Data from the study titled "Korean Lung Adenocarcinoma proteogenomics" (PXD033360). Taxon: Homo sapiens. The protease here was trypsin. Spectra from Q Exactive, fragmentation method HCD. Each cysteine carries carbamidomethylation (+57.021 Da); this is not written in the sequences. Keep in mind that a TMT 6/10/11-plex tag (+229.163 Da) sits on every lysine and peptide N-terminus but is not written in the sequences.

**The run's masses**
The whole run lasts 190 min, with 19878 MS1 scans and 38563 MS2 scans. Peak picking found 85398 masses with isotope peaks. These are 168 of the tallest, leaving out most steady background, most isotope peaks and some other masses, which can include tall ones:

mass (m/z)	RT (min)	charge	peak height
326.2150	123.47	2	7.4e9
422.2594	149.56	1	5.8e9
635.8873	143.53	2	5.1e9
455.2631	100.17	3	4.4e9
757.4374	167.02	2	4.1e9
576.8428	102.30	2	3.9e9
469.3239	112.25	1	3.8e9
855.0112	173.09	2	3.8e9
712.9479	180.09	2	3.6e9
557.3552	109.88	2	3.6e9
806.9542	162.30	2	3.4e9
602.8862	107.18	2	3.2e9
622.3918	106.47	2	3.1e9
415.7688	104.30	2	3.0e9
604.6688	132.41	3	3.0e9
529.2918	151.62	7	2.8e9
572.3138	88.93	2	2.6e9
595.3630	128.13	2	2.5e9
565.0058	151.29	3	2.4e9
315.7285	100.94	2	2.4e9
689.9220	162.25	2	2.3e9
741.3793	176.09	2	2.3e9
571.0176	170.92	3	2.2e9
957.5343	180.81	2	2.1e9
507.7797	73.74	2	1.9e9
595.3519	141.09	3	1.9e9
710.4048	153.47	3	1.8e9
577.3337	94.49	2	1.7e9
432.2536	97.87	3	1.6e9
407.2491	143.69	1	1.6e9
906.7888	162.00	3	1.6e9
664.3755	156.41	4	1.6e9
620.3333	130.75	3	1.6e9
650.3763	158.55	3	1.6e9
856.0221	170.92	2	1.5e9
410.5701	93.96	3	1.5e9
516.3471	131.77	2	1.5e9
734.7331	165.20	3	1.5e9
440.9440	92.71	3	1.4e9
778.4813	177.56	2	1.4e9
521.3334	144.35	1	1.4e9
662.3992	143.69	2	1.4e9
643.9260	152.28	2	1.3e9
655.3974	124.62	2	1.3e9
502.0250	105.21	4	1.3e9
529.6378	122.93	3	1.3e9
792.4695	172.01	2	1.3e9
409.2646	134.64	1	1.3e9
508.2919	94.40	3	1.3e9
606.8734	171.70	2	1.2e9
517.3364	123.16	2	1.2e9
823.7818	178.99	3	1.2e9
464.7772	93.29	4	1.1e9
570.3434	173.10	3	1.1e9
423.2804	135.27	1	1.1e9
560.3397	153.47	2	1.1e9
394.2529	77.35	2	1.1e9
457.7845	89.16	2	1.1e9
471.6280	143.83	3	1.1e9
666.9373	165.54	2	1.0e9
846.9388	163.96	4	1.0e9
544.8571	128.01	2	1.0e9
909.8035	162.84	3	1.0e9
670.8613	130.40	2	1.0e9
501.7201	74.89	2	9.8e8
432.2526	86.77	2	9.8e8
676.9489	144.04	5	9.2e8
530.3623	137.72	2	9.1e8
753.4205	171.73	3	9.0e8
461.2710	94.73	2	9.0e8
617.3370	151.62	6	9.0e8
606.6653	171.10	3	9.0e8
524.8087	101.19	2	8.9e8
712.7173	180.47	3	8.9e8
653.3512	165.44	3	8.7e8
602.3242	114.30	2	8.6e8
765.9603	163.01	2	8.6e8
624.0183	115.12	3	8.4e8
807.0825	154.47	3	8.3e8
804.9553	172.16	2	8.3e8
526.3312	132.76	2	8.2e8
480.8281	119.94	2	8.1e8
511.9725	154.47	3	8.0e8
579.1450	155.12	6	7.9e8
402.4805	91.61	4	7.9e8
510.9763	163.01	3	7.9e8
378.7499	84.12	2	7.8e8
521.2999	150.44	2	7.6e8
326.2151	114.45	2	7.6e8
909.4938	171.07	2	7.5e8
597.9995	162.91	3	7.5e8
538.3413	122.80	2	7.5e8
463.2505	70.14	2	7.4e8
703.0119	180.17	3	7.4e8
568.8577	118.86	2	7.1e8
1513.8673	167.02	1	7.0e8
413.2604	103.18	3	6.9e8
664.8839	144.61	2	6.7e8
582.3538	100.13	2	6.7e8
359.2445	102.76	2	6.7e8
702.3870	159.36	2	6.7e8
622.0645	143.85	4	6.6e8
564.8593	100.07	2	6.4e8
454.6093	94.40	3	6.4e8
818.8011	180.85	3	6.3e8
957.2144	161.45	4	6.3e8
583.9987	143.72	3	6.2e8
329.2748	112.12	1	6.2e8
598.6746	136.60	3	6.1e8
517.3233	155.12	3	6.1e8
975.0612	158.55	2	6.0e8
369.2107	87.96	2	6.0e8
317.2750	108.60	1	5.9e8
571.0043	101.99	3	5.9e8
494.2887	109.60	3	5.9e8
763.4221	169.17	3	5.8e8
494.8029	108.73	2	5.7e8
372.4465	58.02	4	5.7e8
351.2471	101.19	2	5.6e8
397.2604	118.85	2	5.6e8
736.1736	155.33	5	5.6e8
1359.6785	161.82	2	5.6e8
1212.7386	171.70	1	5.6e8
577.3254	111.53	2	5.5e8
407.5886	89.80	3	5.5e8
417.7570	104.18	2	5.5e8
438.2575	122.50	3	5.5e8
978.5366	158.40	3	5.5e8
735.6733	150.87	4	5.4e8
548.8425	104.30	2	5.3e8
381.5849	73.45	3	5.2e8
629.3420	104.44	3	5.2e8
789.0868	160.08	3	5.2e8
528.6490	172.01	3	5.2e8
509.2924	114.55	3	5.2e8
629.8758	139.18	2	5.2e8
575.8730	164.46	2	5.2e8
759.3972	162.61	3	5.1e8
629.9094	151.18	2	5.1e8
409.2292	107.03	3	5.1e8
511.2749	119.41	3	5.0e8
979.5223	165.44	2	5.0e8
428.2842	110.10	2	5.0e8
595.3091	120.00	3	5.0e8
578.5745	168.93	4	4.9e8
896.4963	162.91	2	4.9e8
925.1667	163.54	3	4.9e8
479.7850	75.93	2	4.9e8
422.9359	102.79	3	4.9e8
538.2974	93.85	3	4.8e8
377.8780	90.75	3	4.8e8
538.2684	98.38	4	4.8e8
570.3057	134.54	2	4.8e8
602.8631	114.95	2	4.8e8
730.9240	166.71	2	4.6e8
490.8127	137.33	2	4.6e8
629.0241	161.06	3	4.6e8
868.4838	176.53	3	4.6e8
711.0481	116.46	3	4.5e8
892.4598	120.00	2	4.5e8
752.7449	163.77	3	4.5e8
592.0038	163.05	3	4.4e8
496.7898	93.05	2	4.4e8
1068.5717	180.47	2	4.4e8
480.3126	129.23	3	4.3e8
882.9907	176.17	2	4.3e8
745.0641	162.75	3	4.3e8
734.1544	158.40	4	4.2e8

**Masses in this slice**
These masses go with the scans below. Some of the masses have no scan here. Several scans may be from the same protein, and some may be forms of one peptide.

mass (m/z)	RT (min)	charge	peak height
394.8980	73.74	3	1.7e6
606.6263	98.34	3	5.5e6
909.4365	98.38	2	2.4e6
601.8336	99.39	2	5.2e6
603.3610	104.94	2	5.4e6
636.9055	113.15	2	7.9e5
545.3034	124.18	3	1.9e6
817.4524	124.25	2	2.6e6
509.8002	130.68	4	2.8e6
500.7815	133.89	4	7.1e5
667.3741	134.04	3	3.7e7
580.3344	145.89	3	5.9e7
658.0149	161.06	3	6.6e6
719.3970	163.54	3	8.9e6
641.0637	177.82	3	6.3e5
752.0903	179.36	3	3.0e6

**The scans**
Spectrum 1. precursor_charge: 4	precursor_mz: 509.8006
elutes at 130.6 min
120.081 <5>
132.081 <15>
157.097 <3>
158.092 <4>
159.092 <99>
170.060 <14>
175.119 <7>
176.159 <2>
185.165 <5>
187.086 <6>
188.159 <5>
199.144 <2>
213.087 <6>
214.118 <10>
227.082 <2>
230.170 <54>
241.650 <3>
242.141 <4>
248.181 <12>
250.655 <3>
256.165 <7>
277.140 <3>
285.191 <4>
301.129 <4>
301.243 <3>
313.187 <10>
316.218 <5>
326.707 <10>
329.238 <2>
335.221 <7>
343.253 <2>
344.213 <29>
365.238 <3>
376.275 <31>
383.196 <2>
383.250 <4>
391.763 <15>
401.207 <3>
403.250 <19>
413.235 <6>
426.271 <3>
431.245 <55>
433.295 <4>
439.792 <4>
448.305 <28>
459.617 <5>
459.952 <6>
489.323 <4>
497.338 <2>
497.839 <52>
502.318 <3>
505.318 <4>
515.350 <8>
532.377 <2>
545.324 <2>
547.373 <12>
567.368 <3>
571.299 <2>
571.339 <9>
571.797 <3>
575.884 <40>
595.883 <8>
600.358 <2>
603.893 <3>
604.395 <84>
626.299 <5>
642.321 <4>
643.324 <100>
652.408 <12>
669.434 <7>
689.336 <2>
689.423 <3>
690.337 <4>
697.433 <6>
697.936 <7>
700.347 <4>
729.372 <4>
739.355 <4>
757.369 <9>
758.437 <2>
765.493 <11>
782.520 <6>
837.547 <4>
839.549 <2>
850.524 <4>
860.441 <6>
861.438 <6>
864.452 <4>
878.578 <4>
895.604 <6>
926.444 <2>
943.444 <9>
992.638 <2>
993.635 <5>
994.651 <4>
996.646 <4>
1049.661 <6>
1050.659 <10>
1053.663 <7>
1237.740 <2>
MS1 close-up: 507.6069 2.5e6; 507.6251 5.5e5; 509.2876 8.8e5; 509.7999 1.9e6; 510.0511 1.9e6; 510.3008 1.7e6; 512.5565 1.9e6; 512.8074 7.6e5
Fragment ions: 376.275 = y1 +K, 532.377 = y2 +R, 669.434 = y3 +H, 335.221 = y3++, 782.520 = y4 +L, 391.763 = y4++, 895.604 = y5 +I, 448.305 = y5++, 497.839 = y6++ +V, 547.373 = y7++ +V, 575.884 = y8++ +G, 604.395 = y9++ +G, 697.433 = y10++ +W, 344.213 = b1 +N, 431.245 = b2 +S, 643.324 = b4 +PD, 943.444 = b7 +WGG, 515.350 = y2-NH3, 652.408 = y3-NH3, 326.707 = y3-NH3++, 765.493 = y4-NH3, 383.250 = y4-NH3++, 878.578 = y5-NH3, 439.792 = y5-NH3++, 489.323 = y6-NH3++, 567.368 = y8-NH3++, 595.883 = y9-NH3++, 413.235 = b2-H2O, 626.299 = b4-NH3, 316.218 = a1, 403.250 = a2, 157.097 = internal-GV, 199.144 = internal-VV, 213.087 = internal-PD, 214.118 = internal-GGV, 256.165 = internal-GVV, 301.129 = internal-WGG, 313.187 = internal-GGVV, 159.092 = immonium W, 230.170 = intact tag, 697.936 = y10++ isotope
Candidates:
1. NSPDWGGVVILHRK, 0.99
Protein: Alanyl-tRNA editing protein Aarsd1 (AARSD1, Q9BTE6)

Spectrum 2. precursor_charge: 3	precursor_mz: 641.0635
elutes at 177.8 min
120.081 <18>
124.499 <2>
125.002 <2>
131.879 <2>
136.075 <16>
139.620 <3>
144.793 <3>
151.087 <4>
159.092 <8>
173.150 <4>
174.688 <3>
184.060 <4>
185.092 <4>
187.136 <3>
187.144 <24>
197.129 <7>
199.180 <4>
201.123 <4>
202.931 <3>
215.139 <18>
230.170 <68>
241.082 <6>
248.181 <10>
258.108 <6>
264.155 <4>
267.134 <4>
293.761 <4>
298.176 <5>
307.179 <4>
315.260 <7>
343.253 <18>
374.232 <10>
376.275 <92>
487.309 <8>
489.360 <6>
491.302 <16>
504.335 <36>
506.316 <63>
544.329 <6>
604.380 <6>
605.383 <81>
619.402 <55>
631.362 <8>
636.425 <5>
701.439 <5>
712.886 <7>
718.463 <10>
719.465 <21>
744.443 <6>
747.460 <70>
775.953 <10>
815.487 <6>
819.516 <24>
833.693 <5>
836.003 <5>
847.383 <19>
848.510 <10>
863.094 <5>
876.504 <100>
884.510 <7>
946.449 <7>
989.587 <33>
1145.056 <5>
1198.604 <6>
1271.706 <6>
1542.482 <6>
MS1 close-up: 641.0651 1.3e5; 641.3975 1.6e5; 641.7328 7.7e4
Fragment ions: 376.275 = y1 +K, 504.335 = y2 +Q, 605.383 = y3 +T, 718.463 = y4 +I, 819.516 = y5 +T, 343.253 = b1 +L, 506.316 = b2 +Y, 619.402 = b3 +L, 747.460 = b4 +Q, 876.504 = b5 +E, 989.587 = b6 +L, 487.309 = y2-NH3, 701.439 = y4-NH3, 315.260 = a1, 719.465 = a4, 848.510 = a5, 187.144 = internal-IT-CO, 197.129 = internal-IT-H2O, 215.139 = internal-IT, 258.108 = internal-QE, 136.075 = immonium Y, 230.170 = intact tag
Candidates:
1. LYLQELITITQK, 0.99
Protein: Proteasome adapter and scaffold protein ECM29 (ECPAS, Q5VYK3)

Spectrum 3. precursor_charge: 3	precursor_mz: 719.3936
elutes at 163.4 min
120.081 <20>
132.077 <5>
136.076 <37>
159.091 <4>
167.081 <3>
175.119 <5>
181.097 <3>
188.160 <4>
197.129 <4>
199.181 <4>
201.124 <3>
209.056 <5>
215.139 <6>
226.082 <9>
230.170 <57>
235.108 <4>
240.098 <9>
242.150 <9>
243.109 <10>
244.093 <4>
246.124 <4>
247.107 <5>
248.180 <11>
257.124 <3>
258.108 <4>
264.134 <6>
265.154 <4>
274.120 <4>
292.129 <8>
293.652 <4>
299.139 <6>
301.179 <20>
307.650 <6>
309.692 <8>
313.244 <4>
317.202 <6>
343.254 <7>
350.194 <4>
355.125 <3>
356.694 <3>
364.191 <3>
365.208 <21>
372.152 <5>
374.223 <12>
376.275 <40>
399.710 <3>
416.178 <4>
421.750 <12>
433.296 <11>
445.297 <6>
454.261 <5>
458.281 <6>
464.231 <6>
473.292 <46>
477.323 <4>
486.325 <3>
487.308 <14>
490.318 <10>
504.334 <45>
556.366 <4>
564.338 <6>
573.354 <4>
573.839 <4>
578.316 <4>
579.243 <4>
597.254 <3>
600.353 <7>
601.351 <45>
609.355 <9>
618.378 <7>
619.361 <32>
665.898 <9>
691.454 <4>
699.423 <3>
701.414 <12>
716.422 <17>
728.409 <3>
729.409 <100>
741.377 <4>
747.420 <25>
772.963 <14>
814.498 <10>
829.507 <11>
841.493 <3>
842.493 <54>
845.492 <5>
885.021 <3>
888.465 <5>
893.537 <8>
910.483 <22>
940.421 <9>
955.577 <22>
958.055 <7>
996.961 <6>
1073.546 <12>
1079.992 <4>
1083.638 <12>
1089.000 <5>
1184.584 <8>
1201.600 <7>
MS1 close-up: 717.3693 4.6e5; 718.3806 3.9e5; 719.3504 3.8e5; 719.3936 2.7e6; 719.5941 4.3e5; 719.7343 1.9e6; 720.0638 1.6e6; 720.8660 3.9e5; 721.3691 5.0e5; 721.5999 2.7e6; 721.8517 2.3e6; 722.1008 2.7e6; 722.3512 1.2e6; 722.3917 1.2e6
Fragment ions: 376.275 = y1 +K, 504.334 = y2 +Q, 619.361 = y3 +D, 747.420 = y4 +Q, 910.483 = y5 +Y, 1073.546 = y6 +Y, 1201.600 = y7 +Q, 317.202 = b1 +S, 374.223 = b2 +G, 473.292 = b3 +V, 601.351 = b4 +Q, 729.409 = b5 +Q, 842.493 = b6 +L, 955.577 = b7 +I, 1083.638 = b8 +Q, 486.325 = y2-H2O, 487.308 = y2-NH3, 301.179 = y3-H2O++, 365.208 = y4-H2O++, 1184.584 = y7-NH3, 445.297 = a3, 573.354 = a4, 701.414 = a5, 814.498 = a6, 242.150 = internal-QL, 244.093 = internal-QD, 257.124 = internal-QQ, 264.134 = internal-QY-CO, 292.129 = internal-QY, 372.152 = internal-QDQ, 136.076 = immonium Y, 230.170 = intact tag
Candidates:
1. SGVQQLIQYYQDQK, 0.99
Protein: Apolipoprotein F (APOF, Q13790)

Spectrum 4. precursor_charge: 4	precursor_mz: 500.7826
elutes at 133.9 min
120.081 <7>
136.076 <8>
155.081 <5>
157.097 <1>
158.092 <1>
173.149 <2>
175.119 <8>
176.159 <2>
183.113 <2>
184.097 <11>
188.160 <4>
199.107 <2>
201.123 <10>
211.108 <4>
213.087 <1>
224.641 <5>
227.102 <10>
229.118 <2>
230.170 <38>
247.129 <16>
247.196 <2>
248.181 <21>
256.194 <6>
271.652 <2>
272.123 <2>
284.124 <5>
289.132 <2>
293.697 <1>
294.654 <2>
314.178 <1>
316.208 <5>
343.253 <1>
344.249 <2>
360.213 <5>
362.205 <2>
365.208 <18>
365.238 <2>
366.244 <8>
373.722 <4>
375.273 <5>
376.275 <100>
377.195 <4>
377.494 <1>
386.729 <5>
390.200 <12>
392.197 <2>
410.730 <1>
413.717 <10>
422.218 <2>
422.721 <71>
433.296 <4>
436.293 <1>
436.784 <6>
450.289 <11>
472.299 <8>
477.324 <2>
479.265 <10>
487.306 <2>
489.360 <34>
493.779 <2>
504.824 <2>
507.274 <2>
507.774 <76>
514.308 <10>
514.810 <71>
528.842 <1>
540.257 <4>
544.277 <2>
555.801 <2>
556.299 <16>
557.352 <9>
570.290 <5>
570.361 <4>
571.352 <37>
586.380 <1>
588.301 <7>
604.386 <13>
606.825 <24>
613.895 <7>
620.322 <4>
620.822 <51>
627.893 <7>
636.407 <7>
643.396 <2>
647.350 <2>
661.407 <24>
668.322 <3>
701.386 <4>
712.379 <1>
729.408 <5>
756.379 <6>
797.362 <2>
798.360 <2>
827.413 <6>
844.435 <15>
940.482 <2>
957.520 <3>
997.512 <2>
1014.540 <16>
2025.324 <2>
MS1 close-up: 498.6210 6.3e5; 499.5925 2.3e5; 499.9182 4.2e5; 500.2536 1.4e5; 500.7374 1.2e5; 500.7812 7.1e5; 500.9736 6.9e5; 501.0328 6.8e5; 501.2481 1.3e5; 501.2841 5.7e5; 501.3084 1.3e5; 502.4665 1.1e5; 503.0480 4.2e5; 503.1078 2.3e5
Fragment ions: 376.275 = y1 +K, 489.360 = y2 +I, 604.386 = y3 +D, 661.407 = y4 +G, 729.408 = b4, 365.208 = b4++, 844.435 = b5 +D, 422.721 = b5++, 957.520 = b6 +L, 479.265 = b6++, 1014.540 = b7 +G, 507.774 = b7++, 556.299 = b8++ +P, 620.822 = b9++ +E, 756.379 = b12++ +VGD, 643.396 = y4-H2O, 712.379 = b4-NH3, 827.413 = b5-NH3, 413.717 = b5-H2O++, 997.512 = b7-NH3, 155.081 = internal-GP, 157.097 = internal-VG, 199.107 = internal-PE-CO, 201.123 = internal-EV-CO, 211.108 = internal-EV-H2O, 227.102 = internal-PE, 229.118 = internal-EV, 272.123 = internal-VGD, 284.124 = internal-GPE, 230.170 = intact tag
Candidates:
1. REVDDLGPEVGDIK, 0.99
Protein: ATP-dependent RNA helicase DHX15 (DHX15, O43143)

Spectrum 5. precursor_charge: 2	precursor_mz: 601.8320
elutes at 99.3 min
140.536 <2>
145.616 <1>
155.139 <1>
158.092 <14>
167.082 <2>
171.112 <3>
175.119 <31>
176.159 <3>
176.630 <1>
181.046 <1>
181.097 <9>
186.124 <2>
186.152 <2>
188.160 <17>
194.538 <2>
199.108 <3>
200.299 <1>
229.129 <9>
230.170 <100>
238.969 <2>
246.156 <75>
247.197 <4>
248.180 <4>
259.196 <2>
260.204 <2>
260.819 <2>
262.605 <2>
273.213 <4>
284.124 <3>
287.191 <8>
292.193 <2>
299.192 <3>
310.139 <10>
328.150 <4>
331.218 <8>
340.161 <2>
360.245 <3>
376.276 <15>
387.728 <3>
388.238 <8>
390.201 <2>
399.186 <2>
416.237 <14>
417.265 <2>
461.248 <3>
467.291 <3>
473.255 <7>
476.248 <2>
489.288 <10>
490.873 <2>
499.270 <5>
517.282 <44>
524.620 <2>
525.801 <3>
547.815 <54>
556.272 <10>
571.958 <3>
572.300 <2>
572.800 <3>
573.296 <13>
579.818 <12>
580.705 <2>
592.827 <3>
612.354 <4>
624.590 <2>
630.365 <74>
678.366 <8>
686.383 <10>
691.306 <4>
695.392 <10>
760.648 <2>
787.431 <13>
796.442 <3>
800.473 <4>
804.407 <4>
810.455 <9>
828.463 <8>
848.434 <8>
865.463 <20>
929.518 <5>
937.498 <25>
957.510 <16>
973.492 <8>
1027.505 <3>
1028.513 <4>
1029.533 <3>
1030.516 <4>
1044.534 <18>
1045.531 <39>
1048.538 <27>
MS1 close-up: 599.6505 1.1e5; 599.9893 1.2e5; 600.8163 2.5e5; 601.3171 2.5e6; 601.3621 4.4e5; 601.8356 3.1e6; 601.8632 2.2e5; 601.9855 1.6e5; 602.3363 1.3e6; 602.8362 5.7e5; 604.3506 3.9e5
Fragment ions: 175.119 = y1 +R, 246.156 = y2 +A, 476.248 = y4 +TE, 573.296 = y5 +P, 686.383 = y6 +L, 787.431 = y7 +T, 287.191 = b1 +G, 416.237 = b2 +E, 517.282 = b3 +T, 630.365 = b4 +L, 828.463 = b6 +PT, 957.510 = b7 +E, 158.092 = y1-NH3, 229.129 = y2-NH3, 556.272 = y5-NH3, 499.270 = b3-H2O, 612.354 = b4-H2O, 810.455 = b6-H2O, 259.196 = a1, 388.238 = a2, 489.288 = a3, 800.473 = a6, 929.518 = a7, 592.827 = parent-H2O++, 171.112 = internal-PT-CO, 181.097 = internal-PT-H2O, 199.108 = internal-PT, 310.139 = internal-PTE-H2O, 328.150 = internal-PTE, 399.186 = internal-PTEA, 230.170 = intact tag
Candidates:
1. GETLPTEAR, 0.99
Protein: 5'-3' exoribonuclease 1 (XRN1, Q8IZH2)

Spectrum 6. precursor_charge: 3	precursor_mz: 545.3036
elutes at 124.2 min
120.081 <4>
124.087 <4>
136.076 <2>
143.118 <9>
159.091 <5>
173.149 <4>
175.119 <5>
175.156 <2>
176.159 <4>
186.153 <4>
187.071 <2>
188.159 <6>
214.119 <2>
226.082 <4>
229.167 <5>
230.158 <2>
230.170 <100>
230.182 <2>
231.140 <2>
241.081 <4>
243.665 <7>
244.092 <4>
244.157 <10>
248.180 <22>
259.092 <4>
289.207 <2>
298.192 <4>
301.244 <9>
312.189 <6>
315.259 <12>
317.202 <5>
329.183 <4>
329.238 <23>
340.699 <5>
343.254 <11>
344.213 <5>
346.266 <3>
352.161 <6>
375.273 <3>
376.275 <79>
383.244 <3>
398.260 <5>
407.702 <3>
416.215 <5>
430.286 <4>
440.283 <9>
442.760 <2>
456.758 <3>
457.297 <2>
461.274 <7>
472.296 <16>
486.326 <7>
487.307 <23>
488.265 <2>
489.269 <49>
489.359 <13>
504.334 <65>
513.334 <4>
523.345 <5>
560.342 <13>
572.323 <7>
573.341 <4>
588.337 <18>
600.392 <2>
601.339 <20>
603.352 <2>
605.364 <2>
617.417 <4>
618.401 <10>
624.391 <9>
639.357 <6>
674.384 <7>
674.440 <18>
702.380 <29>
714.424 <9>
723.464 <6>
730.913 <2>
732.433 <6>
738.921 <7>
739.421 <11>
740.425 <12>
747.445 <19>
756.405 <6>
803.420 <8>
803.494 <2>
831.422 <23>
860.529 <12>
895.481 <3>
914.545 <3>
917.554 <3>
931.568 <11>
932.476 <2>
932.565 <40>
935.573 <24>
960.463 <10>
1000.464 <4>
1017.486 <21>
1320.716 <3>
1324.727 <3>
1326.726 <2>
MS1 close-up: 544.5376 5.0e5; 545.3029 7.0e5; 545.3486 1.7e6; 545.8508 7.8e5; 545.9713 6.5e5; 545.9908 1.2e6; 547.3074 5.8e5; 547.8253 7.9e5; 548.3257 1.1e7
Fragment ions: 376.275 = y1 +K, 504.334 = y2 +Q, 617.417 = y3 +I, 674.440 = y4 +G, 329.238 = b1 +V, 489.269 = b2 +C, 588.337 = b3 +V, 702.380 = b4 +N, 831.422 = b5 +E, 960.463 = b6 +E, 1017.486 = b7 +G, 486.326 = y2-H2O, 487.307 = y2-NH3, 244.157 = y2-NH3++, 600.392 = y3-NH3, 1000.464 = b7-NH3, 301.244 = a1, 461.274 = a2, 560.342 = a3, 674.384 = a4, 932.476 = a6, 187.071 = internal-EG, 214.119 = internal-VN, 226.082 = internal-NE-H2O, 241.081 = internal-EE-H2O, 244.092 = internal-NE, 259.092 = internal-EE, 230.170 = intact tag
Candidates:
1. VCVNEEGIQK, 0.99
Protein: Dihydroxyacetone phosphate acyltransferase (GNPAT, O15228)

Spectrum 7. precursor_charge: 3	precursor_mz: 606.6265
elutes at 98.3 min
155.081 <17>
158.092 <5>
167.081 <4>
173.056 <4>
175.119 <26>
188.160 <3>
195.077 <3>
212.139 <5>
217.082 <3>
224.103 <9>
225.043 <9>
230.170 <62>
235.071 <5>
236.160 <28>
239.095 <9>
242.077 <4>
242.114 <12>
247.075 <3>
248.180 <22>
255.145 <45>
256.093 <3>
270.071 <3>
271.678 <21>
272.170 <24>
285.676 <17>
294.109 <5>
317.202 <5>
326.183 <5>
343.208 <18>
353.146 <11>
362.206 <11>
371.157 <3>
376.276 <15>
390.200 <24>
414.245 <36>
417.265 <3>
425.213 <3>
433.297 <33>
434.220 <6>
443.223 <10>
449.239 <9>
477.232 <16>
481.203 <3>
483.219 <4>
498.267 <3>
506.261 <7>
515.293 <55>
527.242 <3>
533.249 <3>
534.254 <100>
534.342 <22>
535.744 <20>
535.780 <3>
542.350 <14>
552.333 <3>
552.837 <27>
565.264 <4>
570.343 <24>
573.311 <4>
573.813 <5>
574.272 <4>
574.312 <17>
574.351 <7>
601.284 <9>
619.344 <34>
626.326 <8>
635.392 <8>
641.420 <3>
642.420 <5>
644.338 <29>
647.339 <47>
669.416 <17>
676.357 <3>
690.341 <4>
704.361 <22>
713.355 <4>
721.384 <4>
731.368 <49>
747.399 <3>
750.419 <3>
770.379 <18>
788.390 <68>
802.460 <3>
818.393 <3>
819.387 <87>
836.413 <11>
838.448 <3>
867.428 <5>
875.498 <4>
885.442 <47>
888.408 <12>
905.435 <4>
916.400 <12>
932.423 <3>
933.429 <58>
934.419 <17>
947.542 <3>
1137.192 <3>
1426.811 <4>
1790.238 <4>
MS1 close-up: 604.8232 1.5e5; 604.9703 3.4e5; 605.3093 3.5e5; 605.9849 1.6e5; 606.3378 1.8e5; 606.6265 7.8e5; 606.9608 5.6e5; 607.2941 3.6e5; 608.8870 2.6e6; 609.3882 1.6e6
Fragment ions: 175.119 = y1 +R, 272.170 = y2 +P, 343.208 = y3 +A, 414.245 = y4 +A, 515.293 = y5 +T, 644.338 = y6 +E, 731.368 = y7 +S, 788.390 = y8 +G, 885.442 = y9 +P, 443.223 = y9++, 390.200 = b1 +C, 477.232 = b2 +S, 534.254 = b3 +G, 647.339 = b4 +I, 704.361 = b5 +G, 819.387 = b6 +D, 933.429 = b7 +N, 158.092 = y1-NH3, 255.145 = y2-NH3, 326.183 = y3-NH3, 498.267 = y5-NH3, 626.326 = y6-H2O, 713.355 = y7-H2O, 770.379 = y8-H2O, 867.428 = y9-H2O, 434.220 = y9-H2O++, 916.400 = b7-NH3, 362.206 = a1, 449.239 = a2, 506.261 = a3, 619.344 = a4, 905.435 = a7, 155.081 = internal-PG, 173.056 = internal-GD, 217.082 = internal-SE, 224.103 = internal-PGS-H2O, 242.114 = internal-PGS, 371.157 = internal-PGSE, 230.170 = intact tag
Candidates:
1. CSGIGDNPGSETAAPR, 0.99
Protein: Lipopolysaccharide-responsive and beige-like anchor protein (LRBA, P50851)

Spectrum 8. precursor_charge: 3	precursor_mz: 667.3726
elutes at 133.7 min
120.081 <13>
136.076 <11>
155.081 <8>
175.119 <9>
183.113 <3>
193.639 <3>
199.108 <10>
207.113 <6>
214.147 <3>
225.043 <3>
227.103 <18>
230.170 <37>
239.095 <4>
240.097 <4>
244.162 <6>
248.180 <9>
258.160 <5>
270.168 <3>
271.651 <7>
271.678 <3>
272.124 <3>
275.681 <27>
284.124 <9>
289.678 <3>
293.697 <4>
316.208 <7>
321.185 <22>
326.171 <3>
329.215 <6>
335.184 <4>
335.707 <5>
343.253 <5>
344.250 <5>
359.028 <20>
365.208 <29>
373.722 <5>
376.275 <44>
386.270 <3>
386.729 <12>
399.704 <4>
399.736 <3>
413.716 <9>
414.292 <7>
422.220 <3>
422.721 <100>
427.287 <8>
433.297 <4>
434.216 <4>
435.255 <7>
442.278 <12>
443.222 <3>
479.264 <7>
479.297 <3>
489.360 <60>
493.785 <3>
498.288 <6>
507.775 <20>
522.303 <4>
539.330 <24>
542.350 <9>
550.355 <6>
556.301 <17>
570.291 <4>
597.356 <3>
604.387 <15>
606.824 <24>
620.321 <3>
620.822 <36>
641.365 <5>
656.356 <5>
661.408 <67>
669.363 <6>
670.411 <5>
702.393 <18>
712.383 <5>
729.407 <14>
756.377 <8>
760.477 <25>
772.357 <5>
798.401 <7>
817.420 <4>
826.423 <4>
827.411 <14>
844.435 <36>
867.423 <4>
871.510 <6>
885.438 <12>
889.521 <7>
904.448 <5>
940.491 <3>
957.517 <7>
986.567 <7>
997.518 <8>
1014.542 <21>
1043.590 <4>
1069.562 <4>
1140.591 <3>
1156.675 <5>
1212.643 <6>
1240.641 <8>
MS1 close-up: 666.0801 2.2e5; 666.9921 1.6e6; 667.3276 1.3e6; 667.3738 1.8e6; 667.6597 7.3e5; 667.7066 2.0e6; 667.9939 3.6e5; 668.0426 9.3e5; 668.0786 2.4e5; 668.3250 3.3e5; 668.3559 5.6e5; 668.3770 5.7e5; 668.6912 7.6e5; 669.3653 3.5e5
The same neutral mass as scan 4, at another charge and at about the same time. Shared peaks include scan 4's b7++, b8++, b9++, b12++, y1, y2, y3 and y4.
Fragment ions: 376.275 = y1 +K, 489.360 = y2 +I, 604.387 = y3 +D, 661.408 = y4 +G, 760.477 = y5 +V, 889.521 = y6 +E, 986.567 = y7 +P, 493.785 = y7++, 1043.590 = y8 +G, 522.303 = y8++, 1156.675 = y9 +L, 386.270 = b1 +R, 193.639 = b1++, 258.160 = b2++ +E, 729.407 = b4 +VD, 365.208 = b4++, 844.435 = b5 +D, 422.721 = b5++, 957.517 = b6 +L, 479.264 = b6++, 1014.542 = b7 +G, 507.775 = b7++, 556.301 = b8++ +P, 1240.641 = b9 +E, 620.822 = b9++, 756.377 = b12++ +VGD, 871.510 = y6-H2O, 498.288 = b2-NH3, 597.356 = b3-NH3, 712.383 = b4-NH3, 826.423 = b5-H2O, 827.411 = b5-NH3, 413.716 = b5-H2O++, 940.491 = b6-NH3, 997.518 = b7-NH3, 1212.643 = a9, 155.081 = internal-GP, 199.108 = internal-PE-CO, 227.103 = internal-PE, 272.124 = internal-VGD, 284.124 = internal-GPE, 326.171 = internal-PEV, 230.170 = intact tag
Candidates:
1. REVDDLGPEVGDIK, 0.99
Protein: ATP-dependent RNA helicase DHX15 (DHX15, O43143)

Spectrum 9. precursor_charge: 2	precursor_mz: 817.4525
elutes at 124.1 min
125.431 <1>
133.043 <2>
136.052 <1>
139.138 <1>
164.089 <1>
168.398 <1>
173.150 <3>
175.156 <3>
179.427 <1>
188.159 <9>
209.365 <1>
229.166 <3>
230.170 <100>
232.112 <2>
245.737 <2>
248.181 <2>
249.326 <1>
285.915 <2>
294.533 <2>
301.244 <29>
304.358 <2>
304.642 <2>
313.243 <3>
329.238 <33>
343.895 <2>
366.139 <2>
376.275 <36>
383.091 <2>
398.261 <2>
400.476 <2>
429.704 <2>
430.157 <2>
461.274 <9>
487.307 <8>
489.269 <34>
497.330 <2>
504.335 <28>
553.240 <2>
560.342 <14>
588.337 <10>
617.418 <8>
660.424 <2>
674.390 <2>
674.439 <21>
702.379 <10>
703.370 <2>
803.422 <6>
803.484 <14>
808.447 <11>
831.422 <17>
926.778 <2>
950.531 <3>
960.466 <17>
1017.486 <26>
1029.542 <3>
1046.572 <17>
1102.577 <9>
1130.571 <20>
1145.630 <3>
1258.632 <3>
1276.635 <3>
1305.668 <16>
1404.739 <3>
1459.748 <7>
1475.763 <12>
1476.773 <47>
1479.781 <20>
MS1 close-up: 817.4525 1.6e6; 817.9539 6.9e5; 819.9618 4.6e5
Same neutral mass as scan 6, at another charge and at about the same time. Shared peaks include scan 6's b4, b5, b6, b7, y1, y2, y3 and y4.
Fragment ions: 376.275 = y1 +K, 504.335 = y2 +Q, 617.418 = y3 +I, 674.439 = y4 +G, 803.484 = y5 +E, 1046.572 = y7 +NE, 1145.630 = y8 +V, 1305.668 = y9 +C, 329.238 = b1 +V, 489.269 = b2 +C, 588.337 = b3 +V, 702.379 = b4 +N, 831.422 = b5 +E, 960.466 = b6 +E, 1017.486 = b7 +G, 1130.571 = b8 +I, 1258.632 = b9 +Q, 487.307 = y2-NH3, 1029.542 = y7-NH3, 301.244 = a1, 461.274 = a2, 560.342 = a3, 674.390 = a4, 1102.577 = a8, 808.447 = parent-H2O++, 430.157 = internal-NEEG, 133.043 = immonium C(cam), 230.170 = intact tag
Candidates:
1. VCVNEEGIQK, 0.99
Protein: Dihydroxyacetone phosphate acyltransferase (GNPAT, O15228)

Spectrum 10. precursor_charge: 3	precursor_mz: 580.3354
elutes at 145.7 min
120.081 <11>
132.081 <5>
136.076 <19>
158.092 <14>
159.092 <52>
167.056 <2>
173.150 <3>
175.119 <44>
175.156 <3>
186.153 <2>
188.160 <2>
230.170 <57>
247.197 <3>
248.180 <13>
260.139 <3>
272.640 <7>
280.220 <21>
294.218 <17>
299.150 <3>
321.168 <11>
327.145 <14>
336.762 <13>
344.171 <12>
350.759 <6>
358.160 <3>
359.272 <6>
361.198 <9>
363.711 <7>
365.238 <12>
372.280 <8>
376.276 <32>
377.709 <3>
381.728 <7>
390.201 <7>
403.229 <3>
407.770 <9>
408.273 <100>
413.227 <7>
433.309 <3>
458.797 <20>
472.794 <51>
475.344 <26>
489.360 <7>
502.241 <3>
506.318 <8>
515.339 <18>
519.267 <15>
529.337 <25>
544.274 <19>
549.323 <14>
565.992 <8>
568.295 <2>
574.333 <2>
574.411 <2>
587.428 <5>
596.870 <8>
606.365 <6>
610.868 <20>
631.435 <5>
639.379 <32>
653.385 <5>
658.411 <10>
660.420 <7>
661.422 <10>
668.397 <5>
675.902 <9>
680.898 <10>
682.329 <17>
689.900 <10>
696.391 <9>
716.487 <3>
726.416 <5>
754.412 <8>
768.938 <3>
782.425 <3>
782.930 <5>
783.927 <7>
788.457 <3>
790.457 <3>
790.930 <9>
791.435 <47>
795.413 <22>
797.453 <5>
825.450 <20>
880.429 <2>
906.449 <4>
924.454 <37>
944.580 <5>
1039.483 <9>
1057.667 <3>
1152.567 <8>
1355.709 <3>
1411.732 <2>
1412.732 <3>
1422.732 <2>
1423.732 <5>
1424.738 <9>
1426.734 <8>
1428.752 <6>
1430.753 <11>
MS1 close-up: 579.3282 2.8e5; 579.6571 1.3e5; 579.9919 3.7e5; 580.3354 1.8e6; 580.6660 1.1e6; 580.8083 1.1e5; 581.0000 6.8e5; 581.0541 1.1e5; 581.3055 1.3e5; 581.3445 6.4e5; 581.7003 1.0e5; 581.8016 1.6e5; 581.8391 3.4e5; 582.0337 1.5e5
Fragment ions: 175.119 = y1 +R, 361.198 = y2 +W, 519.267 = y4 +GT, 260.139 = y4++, 682.329 = y5 +Y, 795.413 = y6 +L, 924.454 = y7 +E, 1039.483 = y8 +D, 1152.567 = y9 +L, 587.428 = b1 +K, 294.218 = b1++, 350.759 = b2++ +L, 408.273 = b3++ +D, 944.580 = b4 +E, 472.794 = b4++, 1057.667 = b5 +L, 529.337 = b5++, 610.868 = b6++ +Y, 639.379 = b7++ +G, 689.900 = b8++ +T, 158.092 = y1-NH3, 344.171 = y2-NH3, 502.241 = y4-NH3, 906.449 = y7-H2O, 680.898 = b8-H2O++, 574.333 = parent-H2O+++, 358.160 = internal-LDE, 136.076 = immonium Y, 159.092 = immonium W, 230.170 = intact tag
Candidates:
1. KLDELYGTWR, 0.99
Protein: Large ribosomal subunit protein uL4 (RPL4, P36578)

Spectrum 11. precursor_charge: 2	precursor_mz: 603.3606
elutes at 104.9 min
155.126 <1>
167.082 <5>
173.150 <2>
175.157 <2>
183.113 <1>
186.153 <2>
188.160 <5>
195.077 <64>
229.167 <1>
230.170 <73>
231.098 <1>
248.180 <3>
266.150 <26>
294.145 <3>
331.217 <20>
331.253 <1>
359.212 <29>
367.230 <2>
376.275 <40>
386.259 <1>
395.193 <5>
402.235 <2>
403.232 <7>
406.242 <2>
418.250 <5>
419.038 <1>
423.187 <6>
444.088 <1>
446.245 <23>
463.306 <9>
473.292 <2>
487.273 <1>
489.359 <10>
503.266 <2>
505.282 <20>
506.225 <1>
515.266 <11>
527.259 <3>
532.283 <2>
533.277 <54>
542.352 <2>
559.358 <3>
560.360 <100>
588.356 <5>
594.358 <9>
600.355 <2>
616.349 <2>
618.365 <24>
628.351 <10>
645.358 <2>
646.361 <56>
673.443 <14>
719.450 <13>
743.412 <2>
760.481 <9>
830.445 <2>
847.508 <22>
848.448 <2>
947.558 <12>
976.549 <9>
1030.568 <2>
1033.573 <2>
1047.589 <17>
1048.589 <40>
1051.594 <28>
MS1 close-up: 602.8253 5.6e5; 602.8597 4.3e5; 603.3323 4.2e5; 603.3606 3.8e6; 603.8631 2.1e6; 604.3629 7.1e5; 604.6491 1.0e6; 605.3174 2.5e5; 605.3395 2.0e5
Fragment ions: 376.275 = y1 +K, 463.306 = y2 +S, 560.360 = y3 +P, 673.443 = y4 +L, 760.481 = y5 +S, 847.508 = y6 +S, 359.212 = b1 +E, 446.245 = b2 +S, 533.277 = b3 +S, 646.361 = b4 +L, 743.412 = b5 +P, 830.445 = b6 +S, 542.352 = y3-H2O, 515.266 = b3-H2O, 628.351 = b4-H2O, 331.217 = a1, 418.250 = a2, 505.282 = a3, 618.365 = a4, 594.358 = parent-H2O++, 230.170 = intact tag
Candidates:
1. ESSLPSK, 0.99
Protein: Erlin-1 (ERLIN1, O75477)

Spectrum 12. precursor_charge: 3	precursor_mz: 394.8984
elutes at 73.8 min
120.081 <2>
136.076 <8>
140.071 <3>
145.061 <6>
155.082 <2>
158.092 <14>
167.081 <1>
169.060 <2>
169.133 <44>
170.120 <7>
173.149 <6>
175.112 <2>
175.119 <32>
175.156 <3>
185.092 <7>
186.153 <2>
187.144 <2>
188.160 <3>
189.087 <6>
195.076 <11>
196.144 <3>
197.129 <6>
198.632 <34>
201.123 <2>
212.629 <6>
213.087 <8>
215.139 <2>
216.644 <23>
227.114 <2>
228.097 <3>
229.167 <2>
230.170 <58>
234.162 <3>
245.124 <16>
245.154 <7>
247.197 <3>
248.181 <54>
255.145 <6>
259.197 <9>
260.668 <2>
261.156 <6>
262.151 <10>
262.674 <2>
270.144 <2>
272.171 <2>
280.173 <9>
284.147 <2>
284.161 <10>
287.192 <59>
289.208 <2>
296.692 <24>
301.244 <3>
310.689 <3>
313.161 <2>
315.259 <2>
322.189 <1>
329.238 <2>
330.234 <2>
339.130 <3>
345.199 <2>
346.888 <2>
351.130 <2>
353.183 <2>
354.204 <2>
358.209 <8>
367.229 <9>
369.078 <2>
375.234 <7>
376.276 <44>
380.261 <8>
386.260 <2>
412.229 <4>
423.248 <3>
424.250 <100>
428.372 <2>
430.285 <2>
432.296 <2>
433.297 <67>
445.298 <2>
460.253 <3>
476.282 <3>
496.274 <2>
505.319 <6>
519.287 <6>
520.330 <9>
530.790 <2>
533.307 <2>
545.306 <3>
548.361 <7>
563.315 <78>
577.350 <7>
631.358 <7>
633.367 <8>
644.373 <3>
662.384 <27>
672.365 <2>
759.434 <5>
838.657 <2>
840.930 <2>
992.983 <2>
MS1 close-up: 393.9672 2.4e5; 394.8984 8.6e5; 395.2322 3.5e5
Fragment ions: 175.119 = y1 +R, 262.151 = y2 +S, 375.234 = y3 +L, 476.282 = y4 +T, 563.315 = y5 +S, 662.384 = y6 +V, 759.434 = y7 +P, 287.192 = b1 +G, 424.250 = b2 +H, 212.629 = b2++, 261.156 = b3++ +P, 310.689 = b4++ +V, 354.204 = b5++ +S, 158.092 = y1-NH3, 245.124 = y2-NH3, 358.209 = y3-NH3, 545.306 = y5-H2O, 644.373 = y6-H2O, 345.199 = b5-H2O++, 259.197 = a1, 284.161 = internal-PVS, 230.170 = intact tag
Candidates:
1. GHPVSTLSR, 0.99
Protein: 5'-3' exoribonuclease 1 (XRN1, Q8IZH2)

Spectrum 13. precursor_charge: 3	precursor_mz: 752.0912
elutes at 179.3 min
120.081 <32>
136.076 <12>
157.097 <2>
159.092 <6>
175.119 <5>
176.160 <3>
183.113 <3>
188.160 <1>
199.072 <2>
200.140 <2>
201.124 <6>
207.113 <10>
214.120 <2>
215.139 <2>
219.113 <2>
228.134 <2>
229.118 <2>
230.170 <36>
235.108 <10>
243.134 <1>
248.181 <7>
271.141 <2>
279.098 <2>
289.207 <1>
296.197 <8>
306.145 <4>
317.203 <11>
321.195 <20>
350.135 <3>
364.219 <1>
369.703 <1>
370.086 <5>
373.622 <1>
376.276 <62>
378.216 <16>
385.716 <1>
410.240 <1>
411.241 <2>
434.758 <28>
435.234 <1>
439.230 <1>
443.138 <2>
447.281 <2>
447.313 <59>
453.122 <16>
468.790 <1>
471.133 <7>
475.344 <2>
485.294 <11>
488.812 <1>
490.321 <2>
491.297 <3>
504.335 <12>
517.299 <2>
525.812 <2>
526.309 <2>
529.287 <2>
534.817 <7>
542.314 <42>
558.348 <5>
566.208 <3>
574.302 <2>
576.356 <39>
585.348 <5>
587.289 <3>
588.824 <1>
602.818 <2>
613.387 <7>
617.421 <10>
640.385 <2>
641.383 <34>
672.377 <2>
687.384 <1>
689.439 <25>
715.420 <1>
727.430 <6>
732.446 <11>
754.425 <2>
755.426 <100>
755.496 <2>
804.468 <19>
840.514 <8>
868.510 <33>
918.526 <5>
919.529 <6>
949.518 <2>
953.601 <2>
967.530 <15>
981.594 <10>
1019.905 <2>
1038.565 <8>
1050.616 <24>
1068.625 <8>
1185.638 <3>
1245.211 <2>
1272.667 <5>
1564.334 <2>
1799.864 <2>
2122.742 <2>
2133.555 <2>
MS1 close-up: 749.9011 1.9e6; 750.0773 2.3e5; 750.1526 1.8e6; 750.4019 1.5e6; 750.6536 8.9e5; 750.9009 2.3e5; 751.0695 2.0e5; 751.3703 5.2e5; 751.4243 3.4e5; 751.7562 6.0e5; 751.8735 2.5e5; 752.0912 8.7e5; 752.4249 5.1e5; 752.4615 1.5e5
Fragment ions: 376.276 = y1 +K, 447.313 = y2 +A, 576.356 = y3 +E, 689.439 = y4 +L, 804.468 = y5 +D, 967.530 = y6 +Y, 1038.565 = y7 +A, 1185.638 = y8 +F, 1272.667 = y9 +S, 317.203 = b1 +S, 485.294 = b3 +PA, 542.314 = b4 +G, 641.383 = b5 +V, 755.426 = b6 +N, 868.510 = b7 +L, 981.594 = b8 +L, 1068.625 = b9 +S, 558.348 = y3-H2O, 949.518 = y6-H2O, 1050.616 = b9-H2O, 289.207 = a1, 613.387 = a5, 727.430 = a6, 840.514 = a7, 953.601 = a8, 157.097 = internal-GV, 183.113 = internal-LS-H2O, 200.140 = internal-NL-CO, 201.124 = internal-LS, 207.113 = internal-SF-CO, 214.120 = internal-VN, 215.139 = internal-LE-CO, 219.113 = internal-FA, 228.134 = internal-NL, 229.118 = internal-DL, 235.108 = internal-SF, 243.134 = internal-LE, 271.141 = internal-GVN, 279.098 = internal-YD, 306.145 = internal-SFA, 350.135 = internal-AYD, 439.230 = internal-PAGVN, 120.081 = immonium F, 136.076 = immonium Y, 230.170 = intact tag
Candidates:
1. SPAGVNLLSFAYDLEAK as its M+1 isotope, 0.99
Protein: Prominin-1 (PROM1, O43490)

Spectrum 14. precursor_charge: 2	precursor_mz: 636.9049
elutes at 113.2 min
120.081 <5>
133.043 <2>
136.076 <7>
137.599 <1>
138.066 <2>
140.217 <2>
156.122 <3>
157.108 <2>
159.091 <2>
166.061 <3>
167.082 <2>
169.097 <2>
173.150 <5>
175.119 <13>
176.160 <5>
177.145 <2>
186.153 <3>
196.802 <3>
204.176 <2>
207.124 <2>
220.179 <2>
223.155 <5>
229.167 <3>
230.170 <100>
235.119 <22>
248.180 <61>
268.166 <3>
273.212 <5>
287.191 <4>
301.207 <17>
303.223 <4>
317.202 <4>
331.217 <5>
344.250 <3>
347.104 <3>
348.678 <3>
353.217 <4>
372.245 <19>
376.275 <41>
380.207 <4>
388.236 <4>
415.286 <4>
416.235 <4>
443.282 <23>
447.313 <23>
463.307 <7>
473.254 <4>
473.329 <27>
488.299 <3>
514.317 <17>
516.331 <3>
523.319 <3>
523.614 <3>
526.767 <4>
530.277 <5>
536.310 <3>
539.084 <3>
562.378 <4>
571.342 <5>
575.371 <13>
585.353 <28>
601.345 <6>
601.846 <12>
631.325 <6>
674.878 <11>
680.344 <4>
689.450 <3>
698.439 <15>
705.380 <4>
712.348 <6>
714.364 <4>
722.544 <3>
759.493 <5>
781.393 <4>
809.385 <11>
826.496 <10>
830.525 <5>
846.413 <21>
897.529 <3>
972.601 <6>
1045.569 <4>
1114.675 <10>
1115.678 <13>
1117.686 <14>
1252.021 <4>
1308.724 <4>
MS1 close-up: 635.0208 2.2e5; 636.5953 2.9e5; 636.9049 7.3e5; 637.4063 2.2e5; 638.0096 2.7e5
Fragment ions: 376.275 = y1 +K, 447.313 = y2 +A, 575.371 = y3 +Q, 759.493 = y5 +AL, 830.525 = y6 +A, 972.601 = y8 +AA, 301.207 = b1 +A, 372.245 = b2 +A, 443.282 = b3 +A, 514.317 = b4 +A, 585.353 = b5 +A, 698.439 = b6 +L, 826.496 = b7 +Q, 897.529 = b8 +A, 273.212 = a1, 344.250 = a2, 415.286 = a3, 230.170 = intact tag
Candidates:
1. AAAAALQAK, 0.99
Protein: Large ribosomal subunit protein uL4 (RPL4, P36578)

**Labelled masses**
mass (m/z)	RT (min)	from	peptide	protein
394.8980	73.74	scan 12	GHPVSTLSR	XRN1
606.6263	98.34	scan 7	CSGIGDNPGSETAAPR	LRBA
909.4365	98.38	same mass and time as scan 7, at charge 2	CSGIGDNPGSETAAPR	LRBA
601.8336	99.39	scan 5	GETLPTEAR	XRN1
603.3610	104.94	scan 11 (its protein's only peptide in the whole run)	ESSLPSK	ERLIN1 (rests on one peptide)
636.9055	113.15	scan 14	AAAAALQAK	RPL4
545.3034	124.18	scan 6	VCVNEEGIQK	GNPAT
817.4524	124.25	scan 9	VCVNEEGIQK	GNPAT
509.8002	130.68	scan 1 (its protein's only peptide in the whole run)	NSPDWGGVVILHRK	AARSD1 (rests on one peptide)
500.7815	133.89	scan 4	REVDDLGPEVGDIK	DHX15
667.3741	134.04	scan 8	REVDDLGPEVGDIK	DHX15
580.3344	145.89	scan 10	KLDELYGTWR	RPL4
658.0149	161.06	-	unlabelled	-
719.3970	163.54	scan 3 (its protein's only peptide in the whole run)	SGVQQLIQYYQDQK	APOF (rests on one peptide)
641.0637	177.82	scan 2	LYLQELITITQK	ECPAS
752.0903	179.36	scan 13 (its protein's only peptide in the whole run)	SPAGVNLLSFAYDLEAK as its M+1 isotope	PROM1 (rests on one peptide)

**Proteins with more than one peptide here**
- Scans 5 and 12: 2 peptides of 5'-3' exoribonuclease 1 (XRN1, Q8IZH2). These scans cover residues 119-127 and 1036-1044 of its 1706 residues.
- Scans 10 and 14: 2 peptides of Large ribosomal subunit protein uL4 (RPL4, P36578). These scans cover residues 259-268 and 356-364 of its 427 residues.